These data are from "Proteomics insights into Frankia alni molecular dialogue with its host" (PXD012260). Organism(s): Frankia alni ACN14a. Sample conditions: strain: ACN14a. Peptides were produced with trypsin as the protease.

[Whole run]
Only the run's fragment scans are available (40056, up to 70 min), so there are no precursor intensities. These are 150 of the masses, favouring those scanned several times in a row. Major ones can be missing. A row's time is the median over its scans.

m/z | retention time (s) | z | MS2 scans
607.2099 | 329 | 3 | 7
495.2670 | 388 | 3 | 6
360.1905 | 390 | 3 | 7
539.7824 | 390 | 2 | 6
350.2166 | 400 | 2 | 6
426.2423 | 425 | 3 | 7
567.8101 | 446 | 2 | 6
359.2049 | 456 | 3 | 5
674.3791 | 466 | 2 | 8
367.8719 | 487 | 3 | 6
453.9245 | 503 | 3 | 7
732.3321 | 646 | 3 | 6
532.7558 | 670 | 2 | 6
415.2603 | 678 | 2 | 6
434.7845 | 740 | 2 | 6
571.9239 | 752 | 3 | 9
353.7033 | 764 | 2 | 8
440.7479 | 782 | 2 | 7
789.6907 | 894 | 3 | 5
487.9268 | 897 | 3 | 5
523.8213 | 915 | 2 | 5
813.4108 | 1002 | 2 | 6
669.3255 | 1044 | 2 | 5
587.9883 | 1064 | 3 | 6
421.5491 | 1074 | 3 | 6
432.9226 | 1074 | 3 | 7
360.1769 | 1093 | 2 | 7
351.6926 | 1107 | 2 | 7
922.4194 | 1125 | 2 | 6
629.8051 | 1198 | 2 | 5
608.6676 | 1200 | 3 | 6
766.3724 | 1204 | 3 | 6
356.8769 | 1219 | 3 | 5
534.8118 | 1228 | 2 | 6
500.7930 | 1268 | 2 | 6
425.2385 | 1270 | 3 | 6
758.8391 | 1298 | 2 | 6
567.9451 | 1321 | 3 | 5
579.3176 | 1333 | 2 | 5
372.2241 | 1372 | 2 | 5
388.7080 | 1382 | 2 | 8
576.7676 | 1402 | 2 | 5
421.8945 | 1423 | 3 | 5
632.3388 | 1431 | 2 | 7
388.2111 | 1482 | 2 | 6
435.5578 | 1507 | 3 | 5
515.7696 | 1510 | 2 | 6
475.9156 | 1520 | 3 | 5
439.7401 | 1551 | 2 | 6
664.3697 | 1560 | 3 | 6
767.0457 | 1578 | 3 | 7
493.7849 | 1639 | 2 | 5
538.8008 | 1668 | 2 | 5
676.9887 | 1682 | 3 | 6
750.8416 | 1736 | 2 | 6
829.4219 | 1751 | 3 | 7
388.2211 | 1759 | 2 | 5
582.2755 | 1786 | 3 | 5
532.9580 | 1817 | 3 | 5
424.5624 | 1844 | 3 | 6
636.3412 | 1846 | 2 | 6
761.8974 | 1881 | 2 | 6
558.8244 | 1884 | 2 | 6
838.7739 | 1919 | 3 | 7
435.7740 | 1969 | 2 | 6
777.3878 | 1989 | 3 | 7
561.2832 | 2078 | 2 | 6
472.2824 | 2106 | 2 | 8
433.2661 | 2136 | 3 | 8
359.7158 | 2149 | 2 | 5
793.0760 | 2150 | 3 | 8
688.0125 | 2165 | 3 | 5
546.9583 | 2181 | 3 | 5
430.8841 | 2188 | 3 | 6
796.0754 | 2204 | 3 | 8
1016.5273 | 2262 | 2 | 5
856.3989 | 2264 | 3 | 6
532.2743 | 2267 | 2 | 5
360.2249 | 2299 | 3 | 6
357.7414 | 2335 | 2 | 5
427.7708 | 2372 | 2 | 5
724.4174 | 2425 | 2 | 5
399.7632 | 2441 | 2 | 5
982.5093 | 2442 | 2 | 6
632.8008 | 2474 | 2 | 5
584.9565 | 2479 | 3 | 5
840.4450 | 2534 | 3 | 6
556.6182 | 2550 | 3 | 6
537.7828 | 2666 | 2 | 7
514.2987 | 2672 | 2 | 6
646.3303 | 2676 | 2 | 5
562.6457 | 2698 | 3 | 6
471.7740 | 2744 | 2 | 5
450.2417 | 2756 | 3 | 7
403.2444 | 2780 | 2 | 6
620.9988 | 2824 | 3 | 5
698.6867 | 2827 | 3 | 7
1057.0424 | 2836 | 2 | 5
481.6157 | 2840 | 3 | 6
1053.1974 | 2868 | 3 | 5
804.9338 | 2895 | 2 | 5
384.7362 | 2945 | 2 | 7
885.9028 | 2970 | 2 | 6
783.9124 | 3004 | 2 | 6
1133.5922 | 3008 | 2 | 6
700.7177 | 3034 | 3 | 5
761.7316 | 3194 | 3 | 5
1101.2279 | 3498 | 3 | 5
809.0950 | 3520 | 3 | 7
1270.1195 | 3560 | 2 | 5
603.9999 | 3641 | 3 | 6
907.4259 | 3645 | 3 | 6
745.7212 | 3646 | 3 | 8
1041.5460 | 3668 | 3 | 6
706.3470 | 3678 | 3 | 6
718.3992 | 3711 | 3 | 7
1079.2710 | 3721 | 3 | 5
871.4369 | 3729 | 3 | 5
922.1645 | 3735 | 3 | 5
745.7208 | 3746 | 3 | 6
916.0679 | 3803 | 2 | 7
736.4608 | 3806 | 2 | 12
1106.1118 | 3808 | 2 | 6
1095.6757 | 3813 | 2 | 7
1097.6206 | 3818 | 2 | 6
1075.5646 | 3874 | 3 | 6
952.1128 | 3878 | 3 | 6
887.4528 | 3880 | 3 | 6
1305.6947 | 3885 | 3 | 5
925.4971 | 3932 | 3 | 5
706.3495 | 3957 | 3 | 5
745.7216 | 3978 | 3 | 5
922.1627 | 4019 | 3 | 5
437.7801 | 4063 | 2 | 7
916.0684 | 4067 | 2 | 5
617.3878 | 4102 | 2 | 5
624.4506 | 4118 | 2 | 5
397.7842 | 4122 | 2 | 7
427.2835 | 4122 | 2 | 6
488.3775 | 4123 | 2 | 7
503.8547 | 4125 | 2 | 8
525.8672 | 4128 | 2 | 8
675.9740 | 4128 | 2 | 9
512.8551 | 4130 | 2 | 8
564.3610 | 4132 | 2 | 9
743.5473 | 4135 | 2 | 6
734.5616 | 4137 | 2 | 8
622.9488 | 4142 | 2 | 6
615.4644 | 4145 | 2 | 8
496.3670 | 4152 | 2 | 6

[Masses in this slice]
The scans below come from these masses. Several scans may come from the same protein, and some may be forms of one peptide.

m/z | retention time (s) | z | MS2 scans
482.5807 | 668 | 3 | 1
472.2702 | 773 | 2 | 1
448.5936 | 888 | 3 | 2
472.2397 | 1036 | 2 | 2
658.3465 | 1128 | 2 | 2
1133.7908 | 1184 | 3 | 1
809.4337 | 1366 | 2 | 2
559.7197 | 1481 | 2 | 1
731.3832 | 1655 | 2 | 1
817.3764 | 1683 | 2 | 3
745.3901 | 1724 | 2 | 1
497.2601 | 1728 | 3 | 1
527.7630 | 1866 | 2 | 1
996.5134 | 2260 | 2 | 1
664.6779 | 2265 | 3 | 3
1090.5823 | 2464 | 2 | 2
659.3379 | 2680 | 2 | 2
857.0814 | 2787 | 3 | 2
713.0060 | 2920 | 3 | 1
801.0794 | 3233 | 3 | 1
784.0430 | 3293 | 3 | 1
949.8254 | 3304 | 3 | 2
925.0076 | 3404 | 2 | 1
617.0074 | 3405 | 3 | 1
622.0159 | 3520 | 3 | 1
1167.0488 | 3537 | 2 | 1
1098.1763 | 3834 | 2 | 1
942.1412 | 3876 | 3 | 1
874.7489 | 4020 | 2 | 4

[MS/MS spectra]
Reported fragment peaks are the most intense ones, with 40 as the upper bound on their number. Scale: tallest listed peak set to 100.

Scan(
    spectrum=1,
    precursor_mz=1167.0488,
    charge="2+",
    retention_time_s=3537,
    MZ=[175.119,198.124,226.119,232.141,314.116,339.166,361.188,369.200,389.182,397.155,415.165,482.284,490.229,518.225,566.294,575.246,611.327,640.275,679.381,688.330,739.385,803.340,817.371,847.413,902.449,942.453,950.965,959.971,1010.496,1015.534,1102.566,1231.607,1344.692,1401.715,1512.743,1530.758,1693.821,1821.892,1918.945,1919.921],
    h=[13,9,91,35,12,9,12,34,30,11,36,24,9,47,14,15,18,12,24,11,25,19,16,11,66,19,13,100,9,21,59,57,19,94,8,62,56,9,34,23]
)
Ion assignments: y1 +R (175.119); y2 +G (232.141); y3 +H (369.200); y4 +L (482.284); y5 +E (611.327); y6 +Q (739.385); y7 +Y (902.449); y8 +I (1015.534); y9 +S (1102.566); y10 +E (1231.607); y11 +L (1344.692); y12 +G (1401.715); y13 +E (1530.758); y14 +Y (1693.821); y14++ (847.413); y15 +Q (1821.892); y16 +P (1918.945); y16++ (959.971); y17++ +T (1010.496); b3 +C(pyrocam)GL (314.116); b4 +T (415.165); b6 +PQ (640.275); b7 +Y (803.340); y13-H2O (1512.743); y16-H2O++ (950.965); b4-H2O (397.155); internal PQ-CO (198.124); internal PQ (226.119); internal PQY (389.182); internal TPQY (490.229); internal PQYE (518.225); internal PQYEG (575.246); internal PQYEGL (688.330)
Rank 1: C(pyrocam)GLTPQYEGLESIYQELHGR, 0.70 / another sequence or form, 0.30
From: Glutathione peroxidase (btuE, Q0RPU4), if the peptide is right

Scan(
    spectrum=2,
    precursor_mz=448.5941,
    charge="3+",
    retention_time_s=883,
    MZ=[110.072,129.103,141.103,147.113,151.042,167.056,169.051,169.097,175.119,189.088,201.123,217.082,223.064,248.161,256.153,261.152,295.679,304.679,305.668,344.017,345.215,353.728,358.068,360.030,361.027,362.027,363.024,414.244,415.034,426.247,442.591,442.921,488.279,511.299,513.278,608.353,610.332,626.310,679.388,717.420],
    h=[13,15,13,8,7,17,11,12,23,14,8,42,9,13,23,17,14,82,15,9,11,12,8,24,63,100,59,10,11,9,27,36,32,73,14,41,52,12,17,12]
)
Ion assignments: y1 +R (175.119); y10++ (608.353); prec-H2O+++ (442.591); prec-NH3+++ (442.921)
Rank 1: QRGVPFQLRSR, 0.60 / another sequence or form, 0.40
From: Methyltransferase (FRAAL0617, Q0RT12), if the peptide is right

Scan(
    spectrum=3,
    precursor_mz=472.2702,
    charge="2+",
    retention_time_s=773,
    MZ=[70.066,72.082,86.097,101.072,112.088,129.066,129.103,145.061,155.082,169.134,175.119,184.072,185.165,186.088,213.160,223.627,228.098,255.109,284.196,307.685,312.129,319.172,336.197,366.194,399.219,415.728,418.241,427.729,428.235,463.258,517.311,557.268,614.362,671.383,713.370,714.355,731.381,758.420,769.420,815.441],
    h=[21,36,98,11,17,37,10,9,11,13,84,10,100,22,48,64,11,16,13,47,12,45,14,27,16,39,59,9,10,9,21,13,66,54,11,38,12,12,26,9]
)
Ion assignments: y1 +R (175.119); y6 (731.381); y6++ (366.194); y7++ +V (415.728); b2 +IV (213.160); b3 +A (284.196); b7 (769.420); y3-H2O (428.235); y6-H2O (713.370); y6-NH3 (714.355); a2 (185.165); Imm-V (72.082); Imm-L/I (86.097); Imm-R-NH3 (112.088)
Rank 1: IVAVDRDR, 0.99
From: Short-chain dehydrogenase/reductase (FRAAL6318, Q0RC86)
Apparently also in the isolation window: AGGSGPVVSGR, 2+, precursor 472.25. Ions: b2 (129.066); b3 (186.088); y3 (319.172); y4 (418.241); y5 (517.311); y6 (614.362); y7 (671.383); y8 (758.420); y9 (815.441)

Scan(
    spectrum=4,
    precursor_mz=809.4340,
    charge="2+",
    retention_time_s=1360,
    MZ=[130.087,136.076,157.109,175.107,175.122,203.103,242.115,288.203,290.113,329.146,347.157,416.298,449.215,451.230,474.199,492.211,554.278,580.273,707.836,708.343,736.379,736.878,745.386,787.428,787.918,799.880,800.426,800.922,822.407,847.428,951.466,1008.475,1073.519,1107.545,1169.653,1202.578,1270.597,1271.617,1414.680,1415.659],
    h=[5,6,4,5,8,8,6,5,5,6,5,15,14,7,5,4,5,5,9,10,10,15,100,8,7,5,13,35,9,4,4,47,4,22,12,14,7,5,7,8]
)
Ion assignments: y3 +IRK (416.298); y10 (1169.653); b3 +RYE (449.215); b7 (847.428); b9 +PE (1073.519); b10 +E (1202.578); b12++ +IR (736.379); y1-NH3 (130.087); prec-H2O++ (800.426); prec-NH3++ (800.922); Imm-Y (136.076); b12++ 13C (736.878)
Rank 1: RYEPTVTPEEIRK, 0.90
From: Glutathione peroxidase (btuE, Q0RPU4)

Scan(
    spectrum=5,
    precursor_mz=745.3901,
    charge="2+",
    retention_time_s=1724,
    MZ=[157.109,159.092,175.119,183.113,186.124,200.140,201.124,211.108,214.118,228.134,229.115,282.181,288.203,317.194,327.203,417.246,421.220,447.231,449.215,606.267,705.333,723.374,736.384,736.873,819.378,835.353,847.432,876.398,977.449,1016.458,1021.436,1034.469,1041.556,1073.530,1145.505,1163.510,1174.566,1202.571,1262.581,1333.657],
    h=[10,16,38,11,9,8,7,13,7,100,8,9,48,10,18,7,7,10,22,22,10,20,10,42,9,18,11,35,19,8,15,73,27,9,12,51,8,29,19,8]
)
Compared with scan 4, the neutral mass is about 128.09 Da lighter. Recurring here: that scan's b3, b7, b9 and b10. Moved by the same mass: that scan's y3 to 288.203 (y2 here), y10 to 1041.556 (y9 here).
Ion assignments: y1 +R (175.119); y2 +I (288.203); y3 +E (417.246); y9 (1041.556); y11 +YE (1333.657); b3 +RYE (449.215); b7 (847.432); b9 +PE (1073.530); b10 +E (1202.571); y1-H2O (157.109); a3 (421.220); prec-H2O++ (736.384); prec-NH3++ (736.873)
Rank 1: RYEPTVTPEEIR, 0.90
From: Glutathione peroxidase (btuE, Q0RPU4)

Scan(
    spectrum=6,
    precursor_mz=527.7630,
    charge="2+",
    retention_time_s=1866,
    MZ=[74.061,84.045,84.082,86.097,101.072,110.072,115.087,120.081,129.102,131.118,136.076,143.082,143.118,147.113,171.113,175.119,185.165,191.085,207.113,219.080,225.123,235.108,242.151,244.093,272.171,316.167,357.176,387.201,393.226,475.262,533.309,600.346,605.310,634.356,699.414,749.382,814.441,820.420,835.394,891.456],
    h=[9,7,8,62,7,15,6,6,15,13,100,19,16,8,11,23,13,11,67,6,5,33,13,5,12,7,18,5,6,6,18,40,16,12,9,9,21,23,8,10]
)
Ion assignments: y1 +K (147.113); y5 (533.309); y6 +T (634.356); y7 +D (749.382); y8 +A (820.420); y9 +A (891.456); b2 +YA (235.108); y1-H2O (129.102); a2 (207.113); internal AA-CO (115.087); internal AA (143.082); internal PFA (316.167); internal PFAA (387.201); Imm-T (74.061); Imm-K-NH3 (84.082); Imm-F (120.081); Imm-Y (136.076)
Rank 1: YAADTPFAAK, 0.99
From: Integral membrane protein (FRAAL4962, Q0RFY6)

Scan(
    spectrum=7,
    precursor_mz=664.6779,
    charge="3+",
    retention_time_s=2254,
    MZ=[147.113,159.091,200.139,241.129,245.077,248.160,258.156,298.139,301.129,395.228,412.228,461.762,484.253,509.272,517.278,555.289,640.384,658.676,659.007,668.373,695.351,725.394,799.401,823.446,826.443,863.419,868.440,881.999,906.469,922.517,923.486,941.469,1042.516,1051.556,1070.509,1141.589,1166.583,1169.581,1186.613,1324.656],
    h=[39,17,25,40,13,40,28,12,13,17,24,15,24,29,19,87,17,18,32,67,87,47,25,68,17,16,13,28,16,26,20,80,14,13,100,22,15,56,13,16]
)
Ion assignments: y1 +K (147.113); y2 +T (248.160); y3 +F (395.228); y4 +N (509.272); y5 +W (695.351); y6 +K (823.446); y6++ (412.228); y7 +V (922.517); y7++ (461.762); y8 +E (1051.556); y9 +D (1166.583); y11 +GT (1324.656); b2 +TR (258.156); b4 +PE (484.253); b5 +A (555.289); b6 +I (668.373); b7 +G (725.394); b8 +T (826.443); b9 +D (941.469); b10 +E (1070.509); b11 +V (1169.581); b14++ +KWN (799.401); y8-H2O++ (517.278); b2-NH3 (241.129); a10 (1042.516); a11 (1141.589); prec-H2O+++ (658.676); prec-NH3+++ (659.007); internal DE (245.077); internal PEA (298.139); internal WN (301.129); Imm-W (159.091)
Rank 1: TRPEAIGTDEVKWNFTK, 0.99
From: Glutathione peroxidase (btuE, Q0RPU4)

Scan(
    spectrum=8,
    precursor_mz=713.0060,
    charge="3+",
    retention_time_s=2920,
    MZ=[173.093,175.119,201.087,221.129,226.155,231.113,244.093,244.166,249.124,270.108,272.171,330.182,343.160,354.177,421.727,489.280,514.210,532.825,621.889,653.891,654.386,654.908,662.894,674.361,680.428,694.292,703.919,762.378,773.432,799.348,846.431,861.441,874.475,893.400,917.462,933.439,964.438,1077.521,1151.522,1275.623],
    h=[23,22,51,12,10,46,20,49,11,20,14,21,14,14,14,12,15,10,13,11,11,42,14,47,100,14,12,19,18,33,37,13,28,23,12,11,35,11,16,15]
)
Ion assignments: y6 (762.378); y17++ (933.439); b2 +AE (201.087); a2 (173.093)
Rank 1: AEAPGDFGPESGFLYEHVSK, 0.60 / another sequence or form, 0.40
From: Glutathione peroxidase (btuE, Q0RPU4), if the peptide is right

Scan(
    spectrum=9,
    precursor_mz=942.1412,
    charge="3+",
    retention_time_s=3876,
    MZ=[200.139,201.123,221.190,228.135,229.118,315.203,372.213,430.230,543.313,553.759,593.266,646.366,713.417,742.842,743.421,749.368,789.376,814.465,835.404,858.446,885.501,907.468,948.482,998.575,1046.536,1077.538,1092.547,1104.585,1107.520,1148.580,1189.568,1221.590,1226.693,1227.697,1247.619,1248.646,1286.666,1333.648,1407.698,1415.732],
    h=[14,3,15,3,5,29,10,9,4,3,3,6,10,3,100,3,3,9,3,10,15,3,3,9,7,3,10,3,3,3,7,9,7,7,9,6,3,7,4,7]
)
Ion assignments: -
Rank 1: no confident match

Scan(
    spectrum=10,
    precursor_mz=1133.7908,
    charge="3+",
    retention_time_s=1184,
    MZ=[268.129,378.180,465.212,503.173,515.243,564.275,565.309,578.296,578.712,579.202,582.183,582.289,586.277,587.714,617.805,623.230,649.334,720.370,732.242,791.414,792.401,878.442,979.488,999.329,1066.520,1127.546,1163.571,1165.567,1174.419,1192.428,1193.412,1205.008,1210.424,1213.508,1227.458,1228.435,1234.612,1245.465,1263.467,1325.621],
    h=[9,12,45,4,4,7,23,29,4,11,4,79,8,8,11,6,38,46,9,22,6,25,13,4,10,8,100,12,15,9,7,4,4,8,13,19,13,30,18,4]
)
Ion assignments: -
Rank 1: none found

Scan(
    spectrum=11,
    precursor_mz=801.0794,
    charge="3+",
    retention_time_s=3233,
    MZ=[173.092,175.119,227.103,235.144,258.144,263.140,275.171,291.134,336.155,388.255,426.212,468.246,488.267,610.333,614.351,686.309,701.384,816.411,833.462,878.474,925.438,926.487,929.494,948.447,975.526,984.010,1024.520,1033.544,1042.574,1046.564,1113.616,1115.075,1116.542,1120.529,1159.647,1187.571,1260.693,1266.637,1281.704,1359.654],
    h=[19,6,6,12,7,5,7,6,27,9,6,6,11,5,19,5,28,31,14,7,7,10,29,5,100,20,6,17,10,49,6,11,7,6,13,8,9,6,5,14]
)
Ion assignments: y2 +QK (275.171); y3 +L (388.255); y5 +PE (614.351); y6 +S (701.384); y7 +D (816.411); y8 +L (929.494); y9 +I (1042.574); y10 +A (1113.616); y12 +PA (1281.704); y15++ +LRD (833.462); y17++ +AD (926.487); y18++ +D (984.010); y19++ +V (1033.544); y20++ +Y (1115.075); b2 +TA (173.092); b3 +Y (336.155); b10 (1120.529); b13 +PAA (1359.654); y2-NH3 (258.144); internal PE (227.103); internal YV-CO (235.144); internal YV (263.140); internal PELQ (468.246)
Rank 1: TAYVDADLRDPAAILDSPELQK, 0.99
From: Methyltransferase (FRAAL0617, Q0RT12)

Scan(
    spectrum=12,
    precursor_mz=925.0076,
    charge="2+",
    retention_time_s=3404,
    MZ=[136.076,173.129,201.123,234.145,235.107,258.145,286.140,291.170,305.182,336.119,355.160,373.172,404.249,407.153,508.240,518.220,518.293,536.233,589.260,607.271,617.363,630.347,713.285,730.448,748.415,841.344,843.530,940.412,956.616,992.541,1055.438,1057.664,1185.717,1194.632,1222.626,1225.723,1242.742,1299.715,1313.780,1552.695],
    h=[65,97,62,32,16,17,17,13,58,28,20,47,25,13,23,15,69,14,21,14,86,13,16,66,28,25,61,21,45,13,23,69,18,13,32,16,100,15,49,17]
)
Ion assignments: y2 +SK (234.145); y3 +A (305.182); y4 +V (404.249); y5 +N (518.293); y6 +V (617.363); y7 +I (730.448); y8 +L (843.530); y9 +L (956.616); y10 +T (1057.664); y11 +Q (1185.717); y12 +G (1242.742); y13 +A (1313.780); b2 +SL (201.123); b3 +G (258.145); b4 +D (373.172); b5 +Y (536.233); b6 +A (607.271); y12-NH3 (1225.723); b4-H2O (355.160); b5-H2O (518.220); b6-H2O (589.260); a2 (173.129); a5 (508.240); internal YA (235.107); internal LGD (286.140); internal GDY (336.119); internal GDYA (407.153); Imm-Y (136.076)
Rank 1: SLGDYAGQTLLIVNVASK, 0.99
From: Glutathione peroxidase (btuE, Q0RPU4)

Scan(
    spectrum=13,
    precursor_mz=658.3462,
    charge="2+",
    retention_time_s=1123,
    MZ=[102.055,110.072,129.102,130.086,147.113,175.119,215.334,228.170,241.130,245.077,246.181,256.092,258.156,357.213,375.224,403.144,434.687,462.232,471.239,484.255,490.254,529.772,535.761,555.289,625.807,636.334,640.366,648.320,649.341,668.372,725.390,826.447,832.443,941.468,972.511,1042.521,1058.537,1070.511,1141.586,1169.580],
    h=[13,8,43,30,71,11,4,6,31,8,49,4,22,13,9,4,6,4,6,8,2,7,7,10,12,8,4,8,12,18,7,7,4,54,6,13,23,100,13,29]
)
Against scan 7, this peptide measures about 676.33 Da lighter. The peaks in common include scan 7's b5, b6, b7, b8, b9, b10, b11 and y1. Moved by the same mass: scan 7's y7 to 246.181 (y2 here), y8 to 375.224 (y3 here), y9 to 490.254 (y4 here), y11 to 648.320 (y6 here).
Ion assignments: y1 +K (147.113); y2 +V (246.181); y3 +E (375.224); y4 +D (490.254); y6 +GT (648.320); y8 +AI (832.443); y10 +PE (1058.537); y10++ (529.772); b2 +TR (258.156); b4 +PE (484.255); b5 +A (555.289); b6 +I (668.372); b7 +G (725.390); b8 +T (826.447); b9 +D (941.468); b9++ (471.239); b10 +E (1070.511); b10++ (535.761); b11 +V (1169.580); y1-H2O (129.102); y1-NH3 (130.086); y2-H2O (228.170); y3-H2O (357.213); b2-NH3 (241.130); b9-H2O++ (462.232); a10 (1042.521); a11 (1141.586); prec-H2O++ (649.341); internal DE (245.077); internal GTDE (403.144); Imm-E (102.055)
Rank 1: TRPEAIGTDEVK, 0.99
From: Glutathione peroxidase (btuE, Q0RPU4)

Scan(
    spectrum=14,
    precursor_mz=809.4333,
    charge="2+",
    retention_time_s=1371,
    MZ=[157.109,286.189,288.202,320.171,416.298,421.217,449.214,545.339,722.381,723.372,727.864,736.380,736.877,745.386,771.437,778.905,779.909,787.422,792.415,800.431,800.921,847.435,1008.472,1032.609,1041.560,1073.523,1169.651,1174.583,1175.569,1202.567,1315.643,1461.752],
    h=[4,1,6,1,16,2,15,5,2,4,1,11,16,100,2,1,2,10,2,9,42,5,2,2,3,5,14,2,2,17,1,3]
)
The same precursor as scan 4 and at about the same time. The peaks in common include scan 4's b3, b7, b9, b10, b12++, y3 and y10.
Ion assignments: y3 +IRK (416.298); y4 +E (545.339); y6 +PE (771.437); y10 (1169.651); y12 +YE (1461.752); b2 +RY (320.171); b3 +E (449.214); b7 (847.435); b9 +PE (1073.523); b10 +E (1202.567); b11 +I (1315.643); b12++ +R (736.380); y2-NH3 (286.189); y12-H2O++ (722.381); b12-NH3++ (727.864); a3 (421.217); prec-H2O++ (800.431); prec-NH3++ (800.921); b12++ 13C (736.877)
Rank 1: RYEPTVTPEEIRK, 0.99
From: Glutathione peroxidase (btuE, Q0RPU4)

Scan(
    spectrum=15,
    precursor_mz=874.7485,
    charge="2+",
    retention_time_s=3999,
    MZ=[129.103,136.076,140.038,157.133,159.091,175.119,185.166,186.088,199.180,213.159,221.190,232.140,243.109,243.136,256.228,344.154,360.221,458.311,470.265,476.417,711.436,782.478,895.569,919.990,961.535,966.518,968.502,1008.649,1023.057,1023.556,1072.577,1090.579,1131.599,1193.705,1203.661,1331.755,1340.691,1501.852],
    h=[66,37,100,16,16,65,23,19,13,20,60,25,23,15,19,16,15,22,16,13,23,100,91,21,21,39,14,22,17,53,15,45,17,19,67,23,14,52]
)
Ion assignments: -
Rank 1: unknown

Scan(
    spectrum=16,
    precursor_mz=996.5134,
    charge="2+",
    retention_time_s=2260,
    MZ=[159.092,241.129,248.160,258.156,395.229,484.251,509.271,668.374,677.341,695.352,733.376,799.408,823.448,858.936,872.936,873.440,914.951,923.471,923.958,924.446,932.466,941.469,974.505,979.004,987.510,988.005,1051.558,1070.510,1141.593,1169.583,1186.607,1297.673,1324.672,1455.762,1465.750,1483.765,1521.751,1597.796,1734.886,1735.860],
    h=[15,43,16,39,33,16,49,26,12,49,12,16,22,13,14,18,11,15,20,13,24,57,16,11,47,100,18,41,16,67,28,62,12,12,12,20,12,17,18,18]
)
The same neutral mass as scan 7, at another charge and at about the same time. The peaks in common include scan 7's b11, b14++, y2, y3, y4, y5, y6 and y8.
Ion assignments: y2 +TK (248.160); y3 +F (395.229); y4 +N (509.271); y5 +W (695.352); y6 +K (823.448); y8 +EV (1051.558); y15 (1734.886); b2 +TR (258.156); b4 +PE (484.251); b6 +AI (668.374); b9 +GTD (941.469); b10 +E (1070.510); b11 +V (1169.583); b12 +K (1297.673); b13 +W (1483.765); b14 +N (1597.796); b14++ (799.408); b15++ +F (872.936); b16++ +T (923.471); y5-H2O (677.341); y15-H2O++ (858.936); b2-NH3 (241.129); b9-NH3 (924.446); b13-H2O (1465.750); b13-H2O++ (733.376); b16-NH3++ (914.951); a11 (1141.593); a13 (1455.762); prec-H2O++ (987.510); prec-NH3++ (988.005); Imm-W (159.092); b15++ 13C (873.440)
Rank 1: TRPEAIGTDEVKWNFTK, 0.99
From: Glutathione peroxidase (btuE, Q0RPU4)

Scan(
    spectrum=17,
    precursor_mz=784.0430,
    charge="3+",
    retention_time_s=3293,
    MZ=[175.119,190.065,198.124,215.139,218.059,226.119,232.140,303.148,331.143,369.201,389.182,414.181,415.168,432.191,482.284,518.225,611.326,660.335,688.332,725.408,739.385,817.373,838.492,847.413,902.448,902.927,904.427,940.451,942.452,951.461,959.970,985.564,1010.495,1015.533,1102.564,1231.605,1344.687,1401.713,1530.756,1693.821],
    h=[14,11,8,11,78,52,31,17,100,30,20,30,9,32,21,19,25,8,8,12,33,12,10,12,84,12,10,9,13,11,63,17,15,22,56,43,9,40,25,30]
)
Ion assignments: y1 +R (175.119); y2 +G (232.140); y3 +H (369.201); y4 +L (482.284); y5 +E (611.326); y6 +Q (739.385); y7 +Y (902.448); y8 +I (1015.533); y9 +S (1102.564); y10 +E (1231.605); y11 +L (1344.687); y12 +G (1401.713); y13 +E (1530.756); y14 +Y (1693.821); y14++ (847.413); y16++ +PQ (959.970); y17++ +T (1010.495); b2 +C(cam)G (218.059); b3 +L (331.143); b4 +T (432.191); y15-NH3++ (902.927); y16-NH3++ (951.461); b4-H2O (414.181); a2 (190.065); a3 (303.148); internal PQ-CO (198.124); internal LT (215.139); internal PQ (226.119); internal PQY (389.182); internal PQYE (518.225); internal PQYEGL (688.332)
Rank 1: C(cam)GLTPQYEGLESIYQELHGR, 0.99
From: Glutathione peroxidase (btuE, Q0RPU4)

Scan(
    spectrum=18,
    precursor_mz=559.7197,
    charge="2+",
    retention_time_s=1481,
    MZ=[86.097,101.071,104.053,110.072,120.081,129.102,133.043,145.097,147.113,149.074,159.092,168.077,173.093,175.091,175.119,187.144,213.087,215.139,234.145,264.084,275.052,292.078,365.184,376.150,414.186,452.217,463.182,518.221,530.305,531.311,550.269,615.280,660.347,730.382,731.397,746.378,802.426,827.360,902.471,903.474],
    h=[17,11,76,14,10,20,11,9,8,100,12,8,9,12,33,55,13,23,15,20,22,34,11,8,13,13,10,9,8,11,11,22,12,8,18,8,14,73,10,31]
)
Ion assignments: y1 +K (147.113); y2 +S (234.145); y3 +M (365.184); y4 +S (452.217); y5 +Y (615.280); y7 +PD (827.360); y7++ (414.186); b2 +MC(cam) (292.078); y1-H2O (129.102); a2 (264.084); internal PDY (376.150); internal PDYS (463.182); Imm-M (104.053); Imm-C(cam) (133.043)
Rank 1: MC(cam)PDYSMSK, 0.99
From: Short-chain dehydrogenase/reductase (FRAAL6318, Q0RC86)

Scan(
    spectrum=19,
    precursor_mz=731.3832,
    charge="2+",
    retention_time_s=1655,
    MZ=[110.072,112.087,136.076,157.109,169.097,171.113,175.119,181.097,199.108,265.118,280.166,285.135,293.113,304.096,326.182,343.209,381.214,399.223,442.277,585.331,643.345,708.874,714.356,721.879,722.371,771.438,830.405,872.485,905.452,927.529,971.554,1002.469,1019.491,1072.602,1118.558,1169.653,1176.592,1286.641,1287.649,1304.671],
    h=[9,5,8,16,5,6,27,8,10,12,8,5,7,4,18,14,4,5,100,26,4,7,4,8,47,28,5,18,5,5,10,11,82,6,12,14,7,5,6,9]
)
Relative to scan 14, this peptide measures about 156.10 Da lighter. Recurring here: that scan's y6 and y10. Shifted by that mass: that scan's b3 to 293.113 (b2 here).
Ion assignments: y6 (771.438); y7 +T (872.485); y8 +V (971.554); y9 +T (1072.602); y10 +P (1169.653); y10++ (585.331); b2 +YE (293.113); a2 (265.118); internal PTVT (399.223); Imm-R-NH3 (112.087); Imm-Y (136.076)
Rank 1: YEPTVTPEEIRK, 0.90
From: Glutathione peroxidase (btuE, Q0RPU4)
Apparently also in the isolation window: RQATVSFNDVPAR, 2+, precursor 730.88. Ions: y1 (175.119); y3 (343.209); y4 (442.277); y8 (905.452); b9 (1019.491); b10 (1118.558)

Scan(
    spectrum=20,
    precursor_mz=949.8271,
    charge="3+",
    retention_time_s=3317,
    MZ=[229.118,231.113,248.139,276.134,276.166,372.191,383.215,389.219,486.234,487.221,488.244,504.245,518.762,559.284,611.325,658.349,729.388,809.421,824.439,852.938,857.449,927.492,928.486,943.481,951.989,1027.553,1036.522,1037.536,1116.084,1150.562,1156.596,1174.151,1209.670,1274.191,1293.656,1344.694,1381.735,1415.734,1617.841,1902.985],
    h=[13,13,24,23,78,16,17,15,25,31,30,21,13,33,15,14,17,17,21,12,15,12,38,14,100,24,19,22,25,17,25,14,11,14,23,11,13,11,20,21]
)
Ion assignments: y2 +TR (276.166); y4 +PD (488.244); y5 +A (559.284); y6 +V (658.349); y7 +A (729.388); y8 +Q (857.449); y9 +A (928.486); y10 +V (1027.553); y11 +E (1156.596); y12 +H (1293.656); y15 +PNL (1617.841); y15++ (809.421); y16++ +S (852.938); y18 +PT (1902.985); y18++ (951.989); y22++ (1116.084); b2 +QF (276.134); b3 +L (389.219); b4 +D (504.245); y18-NH3++ (943.481); b3-NH3 (372.191); b4-H2O (486.234); b4-NH3 (487.221); b9-H2O (927.492); a2 (248.139); internal LD (229.118)
Rank 1: QFLDIGTGIPTSPNLHEVAQAVAPDTR, 0.90 / QFLDIGTGIPTSPNLHEVAQGIAPDTR, 0.05
The evidence is split between these peptides.
From: Methyltransferase (FRAAL0617, Q0RT12)

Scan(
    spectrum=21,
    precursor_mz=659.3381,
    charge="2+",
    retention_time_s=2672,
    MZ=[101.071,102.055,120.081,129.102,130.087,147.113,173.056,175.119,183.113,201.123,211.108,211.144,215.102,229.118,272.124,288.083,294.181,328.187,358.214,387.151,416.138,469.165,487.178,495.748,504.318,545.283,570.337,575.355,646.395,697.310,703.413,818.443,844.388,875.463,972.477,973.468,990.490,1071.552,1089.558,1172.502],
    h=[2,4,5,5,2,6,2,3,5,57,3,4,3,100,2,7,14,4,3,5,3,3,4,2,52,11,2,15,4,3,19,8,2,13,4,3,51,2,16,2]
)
Ion assignments: y1 +K (147.113); y2 +F (294.181); y4 +PL (504.318); y5 +A (575.355); y6 +A (646.395); y7 +G (703.413); y8 +D (818.443); y9 +G (875.463); y10 +N(deam) (990.490); y10++ (495.748); y11 +V (1089.558); y11++ (545.283); b2 +VE (229.118); b3 +V (328.187); y1-H2O (129.102); y1-NH3 (130.087); y10-H2O (972.477); y10-NH3 (973.468); y11-H2O (1071.552); b2-H2O (211.108); a2 (201.123); internal N(deam)G (173.056); internal PL (211.144); internal VN(deam) (215.102); internal VN(deam)G (272.124); internal N(deam)GD (288.083); internal PLF (358.214); internal VN(deam)GD (387.151); Imm-E (102.055); Imm-F (120.081)
Rank 1: VEVN(deam)GDGAAPLFK, 0.99
From: Glutathione peroxidase (btuE, Q0RPU4)

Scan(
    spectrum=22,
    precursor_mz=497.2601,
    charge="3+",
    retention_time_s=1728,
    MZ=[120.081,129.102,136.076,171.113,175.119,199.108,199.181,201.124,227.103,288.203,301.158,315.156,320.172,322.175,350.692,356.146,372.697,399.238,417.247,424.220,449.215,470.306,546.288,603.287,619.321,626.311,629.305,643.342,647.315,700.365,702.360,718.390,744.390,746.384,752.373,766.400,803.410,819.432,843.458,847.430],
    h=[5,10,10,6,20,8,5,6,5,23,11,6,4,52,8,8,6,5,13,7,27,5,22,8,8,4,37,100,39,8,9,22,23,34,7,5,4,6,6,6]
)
The same neutral mass as scan 5, at another charge and at about the same time. Recurring here: that scan's b3, b7, y1, y2 and y3.
Ion assignments: y1 +R (175.119); y2 +I (288.203); y3 +E (417.247); y4 +E (546.288); y5 +P (643.342); y5++ (322.175); y6 +T (744.390); y6++ (372.697); y7 +V (843.458); b2 +RY (320.172); b3 +E (449.215); b5 +PT (647.315); b6 +V (746.384); b7 +T (847.430); b7++ (424.220); y3-H2O (399.238); y5-NH3 (626.311); b5-H2O (629.305); b5-H2O++ (315.156); a5 (619.321); a6 (718.390); a7 (819.432); internal PT-CO (171.113); internal PT (199.108); internal TV (201.124); internal EP (227.103); internal PEE (356.146); Imm-Y (136.076)
Rank 1: RYEPTVTPEEIR, 0.99
From: Glutathione peroxidase (btuE, Q0RPU4)

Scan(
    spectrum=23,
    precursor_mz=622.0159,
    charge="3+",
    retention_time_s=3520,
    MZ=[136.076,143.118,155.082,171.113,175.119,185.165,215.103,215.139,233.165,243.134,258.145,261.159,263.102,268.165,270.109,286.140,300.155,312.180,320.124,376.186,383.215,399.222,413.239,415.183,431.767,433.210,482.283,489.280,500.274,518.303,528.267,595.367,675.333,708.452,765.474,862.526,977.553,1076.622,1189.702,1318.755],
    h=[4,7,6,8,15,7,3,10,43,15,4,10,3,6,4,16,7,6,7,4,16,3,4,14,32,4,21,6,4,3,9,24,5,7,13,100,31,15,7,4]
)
Ion assignments: y1 +R (175.119); y2 +H (312.180); y3 +A (383.215); y4 +V (482.283); y5 +L (595.367); y6 +L (708.452); y7 +G (765.474); y8 +P (862.526); y8++ (431.767); y9 +D (977.553); y9++ (489.280); y10 +V (1076.622); y11 +L (1189.702); y12 +E (1318.755); b2 +LF (261.159); b3 +D (376.186); b4 +G (433.210); b6 +LE (675.333); a2 (233.165); internal GL-CO (143.118); internal PG (155.082); internal GL (171.113); internal VD (215.103); internal LE-CO (215.139); internal LE (243.134); internal FD (263.102); internal PGL (268.165); internal DPG (270.109); internal DGL (286.140); internal GLE (300.155); internal FDG (320.124); internal GLEL (413.239); internal DGLE (415.183)
Rank 1: LFDGLELVDPGLLVAHR, 0.99
From: Methyltransferase (FRAAL0617, Q0RT12)

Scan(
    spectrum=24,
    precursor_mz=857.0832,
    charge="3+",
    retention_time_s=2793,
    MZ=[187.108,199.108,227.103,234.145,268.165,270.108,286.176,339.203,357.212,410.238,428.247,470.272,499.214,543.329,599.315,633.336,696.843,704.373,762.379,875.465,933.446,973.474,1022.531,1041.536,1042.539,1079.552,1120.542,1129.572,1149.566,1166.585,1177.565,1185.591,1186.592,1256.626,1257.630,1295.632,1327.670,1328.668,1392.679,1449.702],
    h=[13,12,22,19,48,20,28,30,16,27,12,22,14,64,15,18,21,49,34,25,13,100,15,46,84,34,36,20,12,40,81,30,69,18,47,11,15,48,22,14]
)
Ion assignments: y2 +SK (234.145); y4 +HV (470.272); y5 +E (599.315); y6 +Y (762.379); y7 +L (875.465); y8 +F (1022.531); y9 +G (1079.552); y10 +S (1166.585); y11 +E (1295.632); y12 +P (1392.679); y12++ (696.843); y13 +G (1449.702); y17++ (933.446); b5 (633.336); b6 +A (704.373); b9 +PGD (973.474); b10 +F (1120.542); b11 +G (1177.565); y10-NH3 (1149.566); internal PE-CO (199.108); internal PE (227.103); internal PGD (270.108)
Rank 1: YLRAEAPGDFGPESGFLYEHVSK, 0.99
From: Glutathione peroxidase (btuE, Q0RPU4)
Apparently also in the isolation window: VSVVAAGSPGQTDPWLK, 2+, precursor 856.45. Ions: b2 (187.108); b3 (286.176); y4 (543.329); y9 (1041.536); y11 (1185.591); y12 (1256.626); y13 (1327.670)

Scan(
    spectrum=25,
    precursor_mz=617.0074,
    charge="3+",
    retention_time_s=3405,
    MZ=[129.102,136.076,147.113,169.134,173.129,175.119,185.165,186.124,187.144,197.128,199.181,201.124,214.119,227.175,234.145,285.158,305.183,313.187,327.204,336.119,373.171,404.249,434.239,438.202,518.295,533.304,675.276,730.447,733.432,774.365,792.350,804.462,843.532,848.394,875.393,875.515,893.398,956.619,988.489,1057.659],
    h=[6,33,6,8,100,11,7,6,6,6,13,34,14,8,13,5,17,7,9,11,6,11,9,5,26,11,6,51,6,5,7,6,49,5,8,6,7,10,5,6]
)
Same neutral mass as scan 12, in a different charge state and at about the same time. The peaks in common include that scan's y2, y3, y4, y5, y7, y8, y9 and y10.
Ion assignments: y1 +K (147.113); y2 +S (234.145); y3 +A (305.183); y4 +V (404.249); y5 +N (518.295); y7 +IV (730.447); y8 +L (843.532); y9 +L (956.619); y10 +T (1057.659); b2 +SL (201.124); b4 +GD (373.171); b8 (792.350); b9 +T (893.398); y1-H2O (129.102); b9-H2O (875.393); b10-H2O (988.489); a2 (173.129); internal VN-CO (186.124); internal LL-CO (199.181); internal VN (214.119); internal LL (227.175); internal NVA (285.158); internal VNV (313.187); internal IVN (327.204); internal GDY (336.119); Imm-Y (136.076)
Rank 1: SLGDYAGQTLLIVNVASK, 0.99
From: Glutathione peroxidase (btuE, Q0RPU4)

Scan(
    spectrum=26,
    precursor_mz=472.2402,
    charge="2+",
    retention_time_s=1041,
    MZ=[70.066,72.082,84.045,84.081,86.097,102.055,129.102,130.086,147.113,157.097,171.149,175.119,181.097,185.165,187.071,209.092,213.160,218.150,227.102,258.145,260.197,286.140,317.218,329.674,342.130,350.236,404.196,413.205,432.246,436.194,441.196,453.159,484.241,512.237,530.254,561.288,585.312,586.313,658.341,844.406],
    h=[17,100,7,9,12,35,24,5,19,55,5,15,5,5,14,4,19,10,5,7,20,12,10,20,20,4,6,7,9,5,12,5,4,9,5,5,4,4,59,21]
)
Ion assignments: y1 +K (147.113); y2 +A (218.150); y3 +V (317.218); y4 +D (432.246); y5 +E (561.288); y6 +P (658.341); y6++ (329.674); y8 +GE (844.406); b2 +VG (157.097); b3 +E (286.140); b5 +PE (512.237); y1-NH3 (130.086); a2 (129.102); a3 (258.145); a5 (484.241); internal GE (187.071); internal EP-H2O (209.092); internal EP (227.102); internal PED (342.130); internal PEDV (441.196); Imm-P (70.066); Imm-V (72.082); Imm-E-H2O (84.045); Imm-K-NH3 (84.081); Imm-E (102.055)
Rank 1: VGEPEDVAK, 0.99
From: Short-chain dehydrogenase/reductase (FRAAL6318, Q0RC86)

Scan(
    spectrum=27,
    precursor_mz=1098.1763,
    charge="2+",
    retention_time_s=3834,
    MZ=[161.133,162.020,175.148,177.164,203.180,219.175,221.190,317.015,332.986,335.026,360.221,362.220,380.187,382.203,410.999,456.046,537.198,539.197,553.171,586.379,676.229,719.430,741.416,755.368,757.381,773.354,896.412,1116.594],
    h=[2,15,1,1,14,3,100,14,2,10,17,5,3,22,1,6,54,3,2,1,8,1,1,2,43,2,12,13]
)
Ion assignments: -
Rank 1: no reliable match

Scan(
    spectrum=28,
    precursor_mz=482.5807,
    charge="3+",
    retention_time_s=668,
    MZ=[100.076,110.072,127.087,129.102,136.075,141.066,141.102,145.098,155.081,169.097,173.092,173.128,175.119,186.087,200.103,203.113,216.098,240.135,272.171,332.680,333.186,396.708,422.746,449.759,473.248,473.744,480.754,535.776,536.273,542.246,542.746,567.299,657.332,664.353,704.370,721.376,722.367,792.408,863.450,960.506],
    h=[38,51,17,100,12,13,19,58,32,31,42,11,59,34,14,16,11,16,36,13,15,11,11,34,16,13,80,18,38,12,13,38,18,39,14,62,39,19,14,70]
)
Ion assignments: y1 +R (175.119); y3 +TG (333.186); y5 +PH (567.299); y6 +P (664.353); y6++ (332.680); y7 +G (721.376); y8 +A (792.408); y8++ (396.708); y9 +A (863.450); y10 +P (960.506); y10++ (480.754); b2 +AT (173.092); y11-H2O++ (535.776); y11-NH3++ (536.273); b2-H2O (155.081); a2 (145.098); internal PA-CO (141.102); internal PA (169.097); internal GGA (186.087); internal AQ (200.103); internal TGG (216.098); internal PAA (240.135); Imm-H (110.072)
Rank 1: ATGGAQPAAGPPHTGR, 0.99
From: Integral membrane protein (FRAAL4962, Q0RFY6)

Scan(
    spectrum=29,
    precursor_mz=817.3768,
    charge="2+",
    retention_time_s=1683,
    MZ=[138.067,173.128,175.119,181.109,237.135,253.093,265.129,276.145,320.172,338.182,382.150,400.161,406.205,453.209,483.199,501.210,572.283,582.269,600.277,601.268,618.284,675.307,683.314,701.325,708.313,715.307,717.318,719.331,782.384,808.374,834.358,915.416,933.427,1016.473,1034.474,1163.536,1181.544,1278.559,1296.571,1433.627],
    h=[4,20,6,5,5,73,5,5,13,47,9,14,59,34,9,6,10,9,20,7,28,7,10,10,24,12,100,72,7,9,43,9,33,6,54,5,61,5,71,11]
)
Ion assignments: y1 +R (175.119); y4 +GSS (406.205); y6 +PD (618.284); y7 +T (719.331); y8 +D (834.358); y9 +V (933.427); y10 +T (1034.474); y11 +F (1181.544); y12 +D (1296.571); y13 +H (1433.627); y13++ (717.318); b3 +TVH (338.182); b4 +D (453.209); b5 +F (600.277); b6 +T (701.325); b8 +VD (915.416); b9 +T (1016.473); y11-H2O (1163.536); y12-H2O (1278.559); y13-H2O++ (708.313); b3-H2O (320.172); b5-H2O (582.269); b6-H2O (683.314); b7-H2O (782.384); a2 (173.128); a5 (572.283); prec-H2O++ (808.374); internal VH (237.135); internal HD (253.093); internal HDF (400.161); internal HDFT (501.210)
Rank 1: TVHDFTVDTPDGSSR, 0.99
From: Glutathione peroxidase (btuE, Q0RPU4)

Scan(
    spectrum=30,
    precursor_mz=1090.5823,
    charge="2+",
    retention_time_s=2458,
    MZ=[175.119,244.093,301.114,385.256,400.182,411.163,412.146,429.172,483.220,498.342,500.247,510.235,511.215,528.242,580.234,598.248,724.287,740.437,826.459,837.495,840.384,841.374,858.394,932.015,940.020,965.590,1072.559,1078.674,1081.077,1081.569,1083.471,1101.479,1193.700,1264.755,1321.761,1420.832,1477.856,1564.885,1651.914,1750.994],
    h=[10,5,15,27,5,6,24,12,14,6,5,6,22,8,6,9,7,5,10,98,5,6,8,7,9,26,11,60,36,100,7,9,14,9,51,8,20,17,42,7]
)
Ion assignments: -
Rank 1: none found

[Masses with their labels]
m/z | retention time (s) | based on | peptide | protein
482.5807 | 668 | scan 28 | ATGGAQPAAGPPHTGR | Integral membrane protein (Q0RFY6)
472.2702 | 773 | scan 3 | IVAVDRDR | Short-chain dehydrogenase/reductase (Q0RC86)
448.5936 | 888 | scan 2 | QRGVPFQLRSR (uncertain) | Methyltransferase (Q0RT12), if the peptide is right
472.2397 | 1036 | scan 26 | VGEPEDVAK | Short-chain dehydrogenase/reductase (Q0RC86)
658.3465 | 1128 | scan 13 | TRPEAIGTDEVK | btuE
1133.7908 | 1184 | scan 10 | not assigned | -
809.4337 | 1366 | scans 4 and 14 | RYEPTVTPEEIRK | btuE
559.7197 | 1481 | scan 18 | MC(cam)PDYSMSK | Short-chain dehydrogenase/reductase (Q0RC86)
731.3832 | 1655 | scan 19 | YEPTVTPEEIRK | btuE
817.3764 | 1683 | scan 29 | TVHDFTVDTPDGSSR | btuE
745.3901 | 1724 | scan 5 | RYEPTVTPEEIR | btuE
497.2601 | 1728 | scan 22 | RYEPTVTPEEIR | btuE
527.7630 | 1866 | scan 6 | YAADTPFAAK | Integral membrane protein (Q0RFY6)
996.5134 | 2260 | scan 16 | TRPEAIGTDEVKWNFTK | btuE
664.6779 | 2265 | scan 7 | TRPEAIGTDEVKWNFTK | btuE
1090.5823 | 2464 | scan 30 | not assigned | -
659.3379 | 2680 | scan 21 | VEVN(deam)GDGAAPLFK | btuE
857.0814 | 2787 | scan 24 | YLRAEAPGDFGPESGFLYEHVSK | btuE
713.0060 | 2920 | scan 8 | AEAPGDFGPESGFLYEHVSK (uncertain) | btuE, if the peptide is right
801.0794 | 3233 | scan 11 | TAYVDADLRDPAAILDSPELQK | Methyltransferase (Q0RT12)
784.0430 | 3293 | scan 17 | C(cam)GLTPQYEGLESIYQELHGR | btuE
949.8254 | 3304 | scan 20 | QFLDIGTGIPTSPNLHEVAQAVAPDTR | Methyltransferase (Q0RT12)
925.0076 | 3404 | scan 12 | SLGDYAGQTLLIVNVASK | btuE
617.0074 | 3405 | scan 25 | SLGDYAGQTLLIVNVASK | btuE
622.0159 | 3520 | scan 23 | LFDGLELVDPGLLVAHR | Methyltransferase (Q0RT12)
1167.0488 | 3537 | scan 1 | C(pyrocam)GLTPQYEGLESIYQELHGR (uncertain) | btuE, if the peptide is right
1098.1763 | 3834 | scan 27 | not assigned | -
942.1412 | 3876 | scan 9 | not assigned | -
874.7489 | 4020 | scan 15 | not assigned | -

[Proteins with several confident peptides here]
- Scans 3, 18 and 26: 3 peptides of Short-chain dehydrogenase/reductase (FRAAL6318, Q0RC86). These scans cover residues 23-30, 133-141 and 196-204 of its 249 residues.
- Scans 4, 5, 7, 12, 13, 14, 16, 17, 19, 21, 22, 24, 25 and 29: 10 peptides of Glutathione peroxidase (btuE, Q0RPU4). These scans cover residues 2-54, 95-147 and 159-171 of its 178 residues. Scans 1 and 8 may belong here too.
- Scans 6 and 28: 2 peptides of Integral membrane protein (FRAAL4962, Q0RFY6). These scans cover residues 20-35 and 656-665 of its 758 residues.
- Scans 11, 20 and 23: 3 peptides of Methyltransferase (FRAAL0617, Q0RT12). These scans cover residues 86-112, 138-159 and 239-255 of its 281 residues. Scan 2 may belong here too.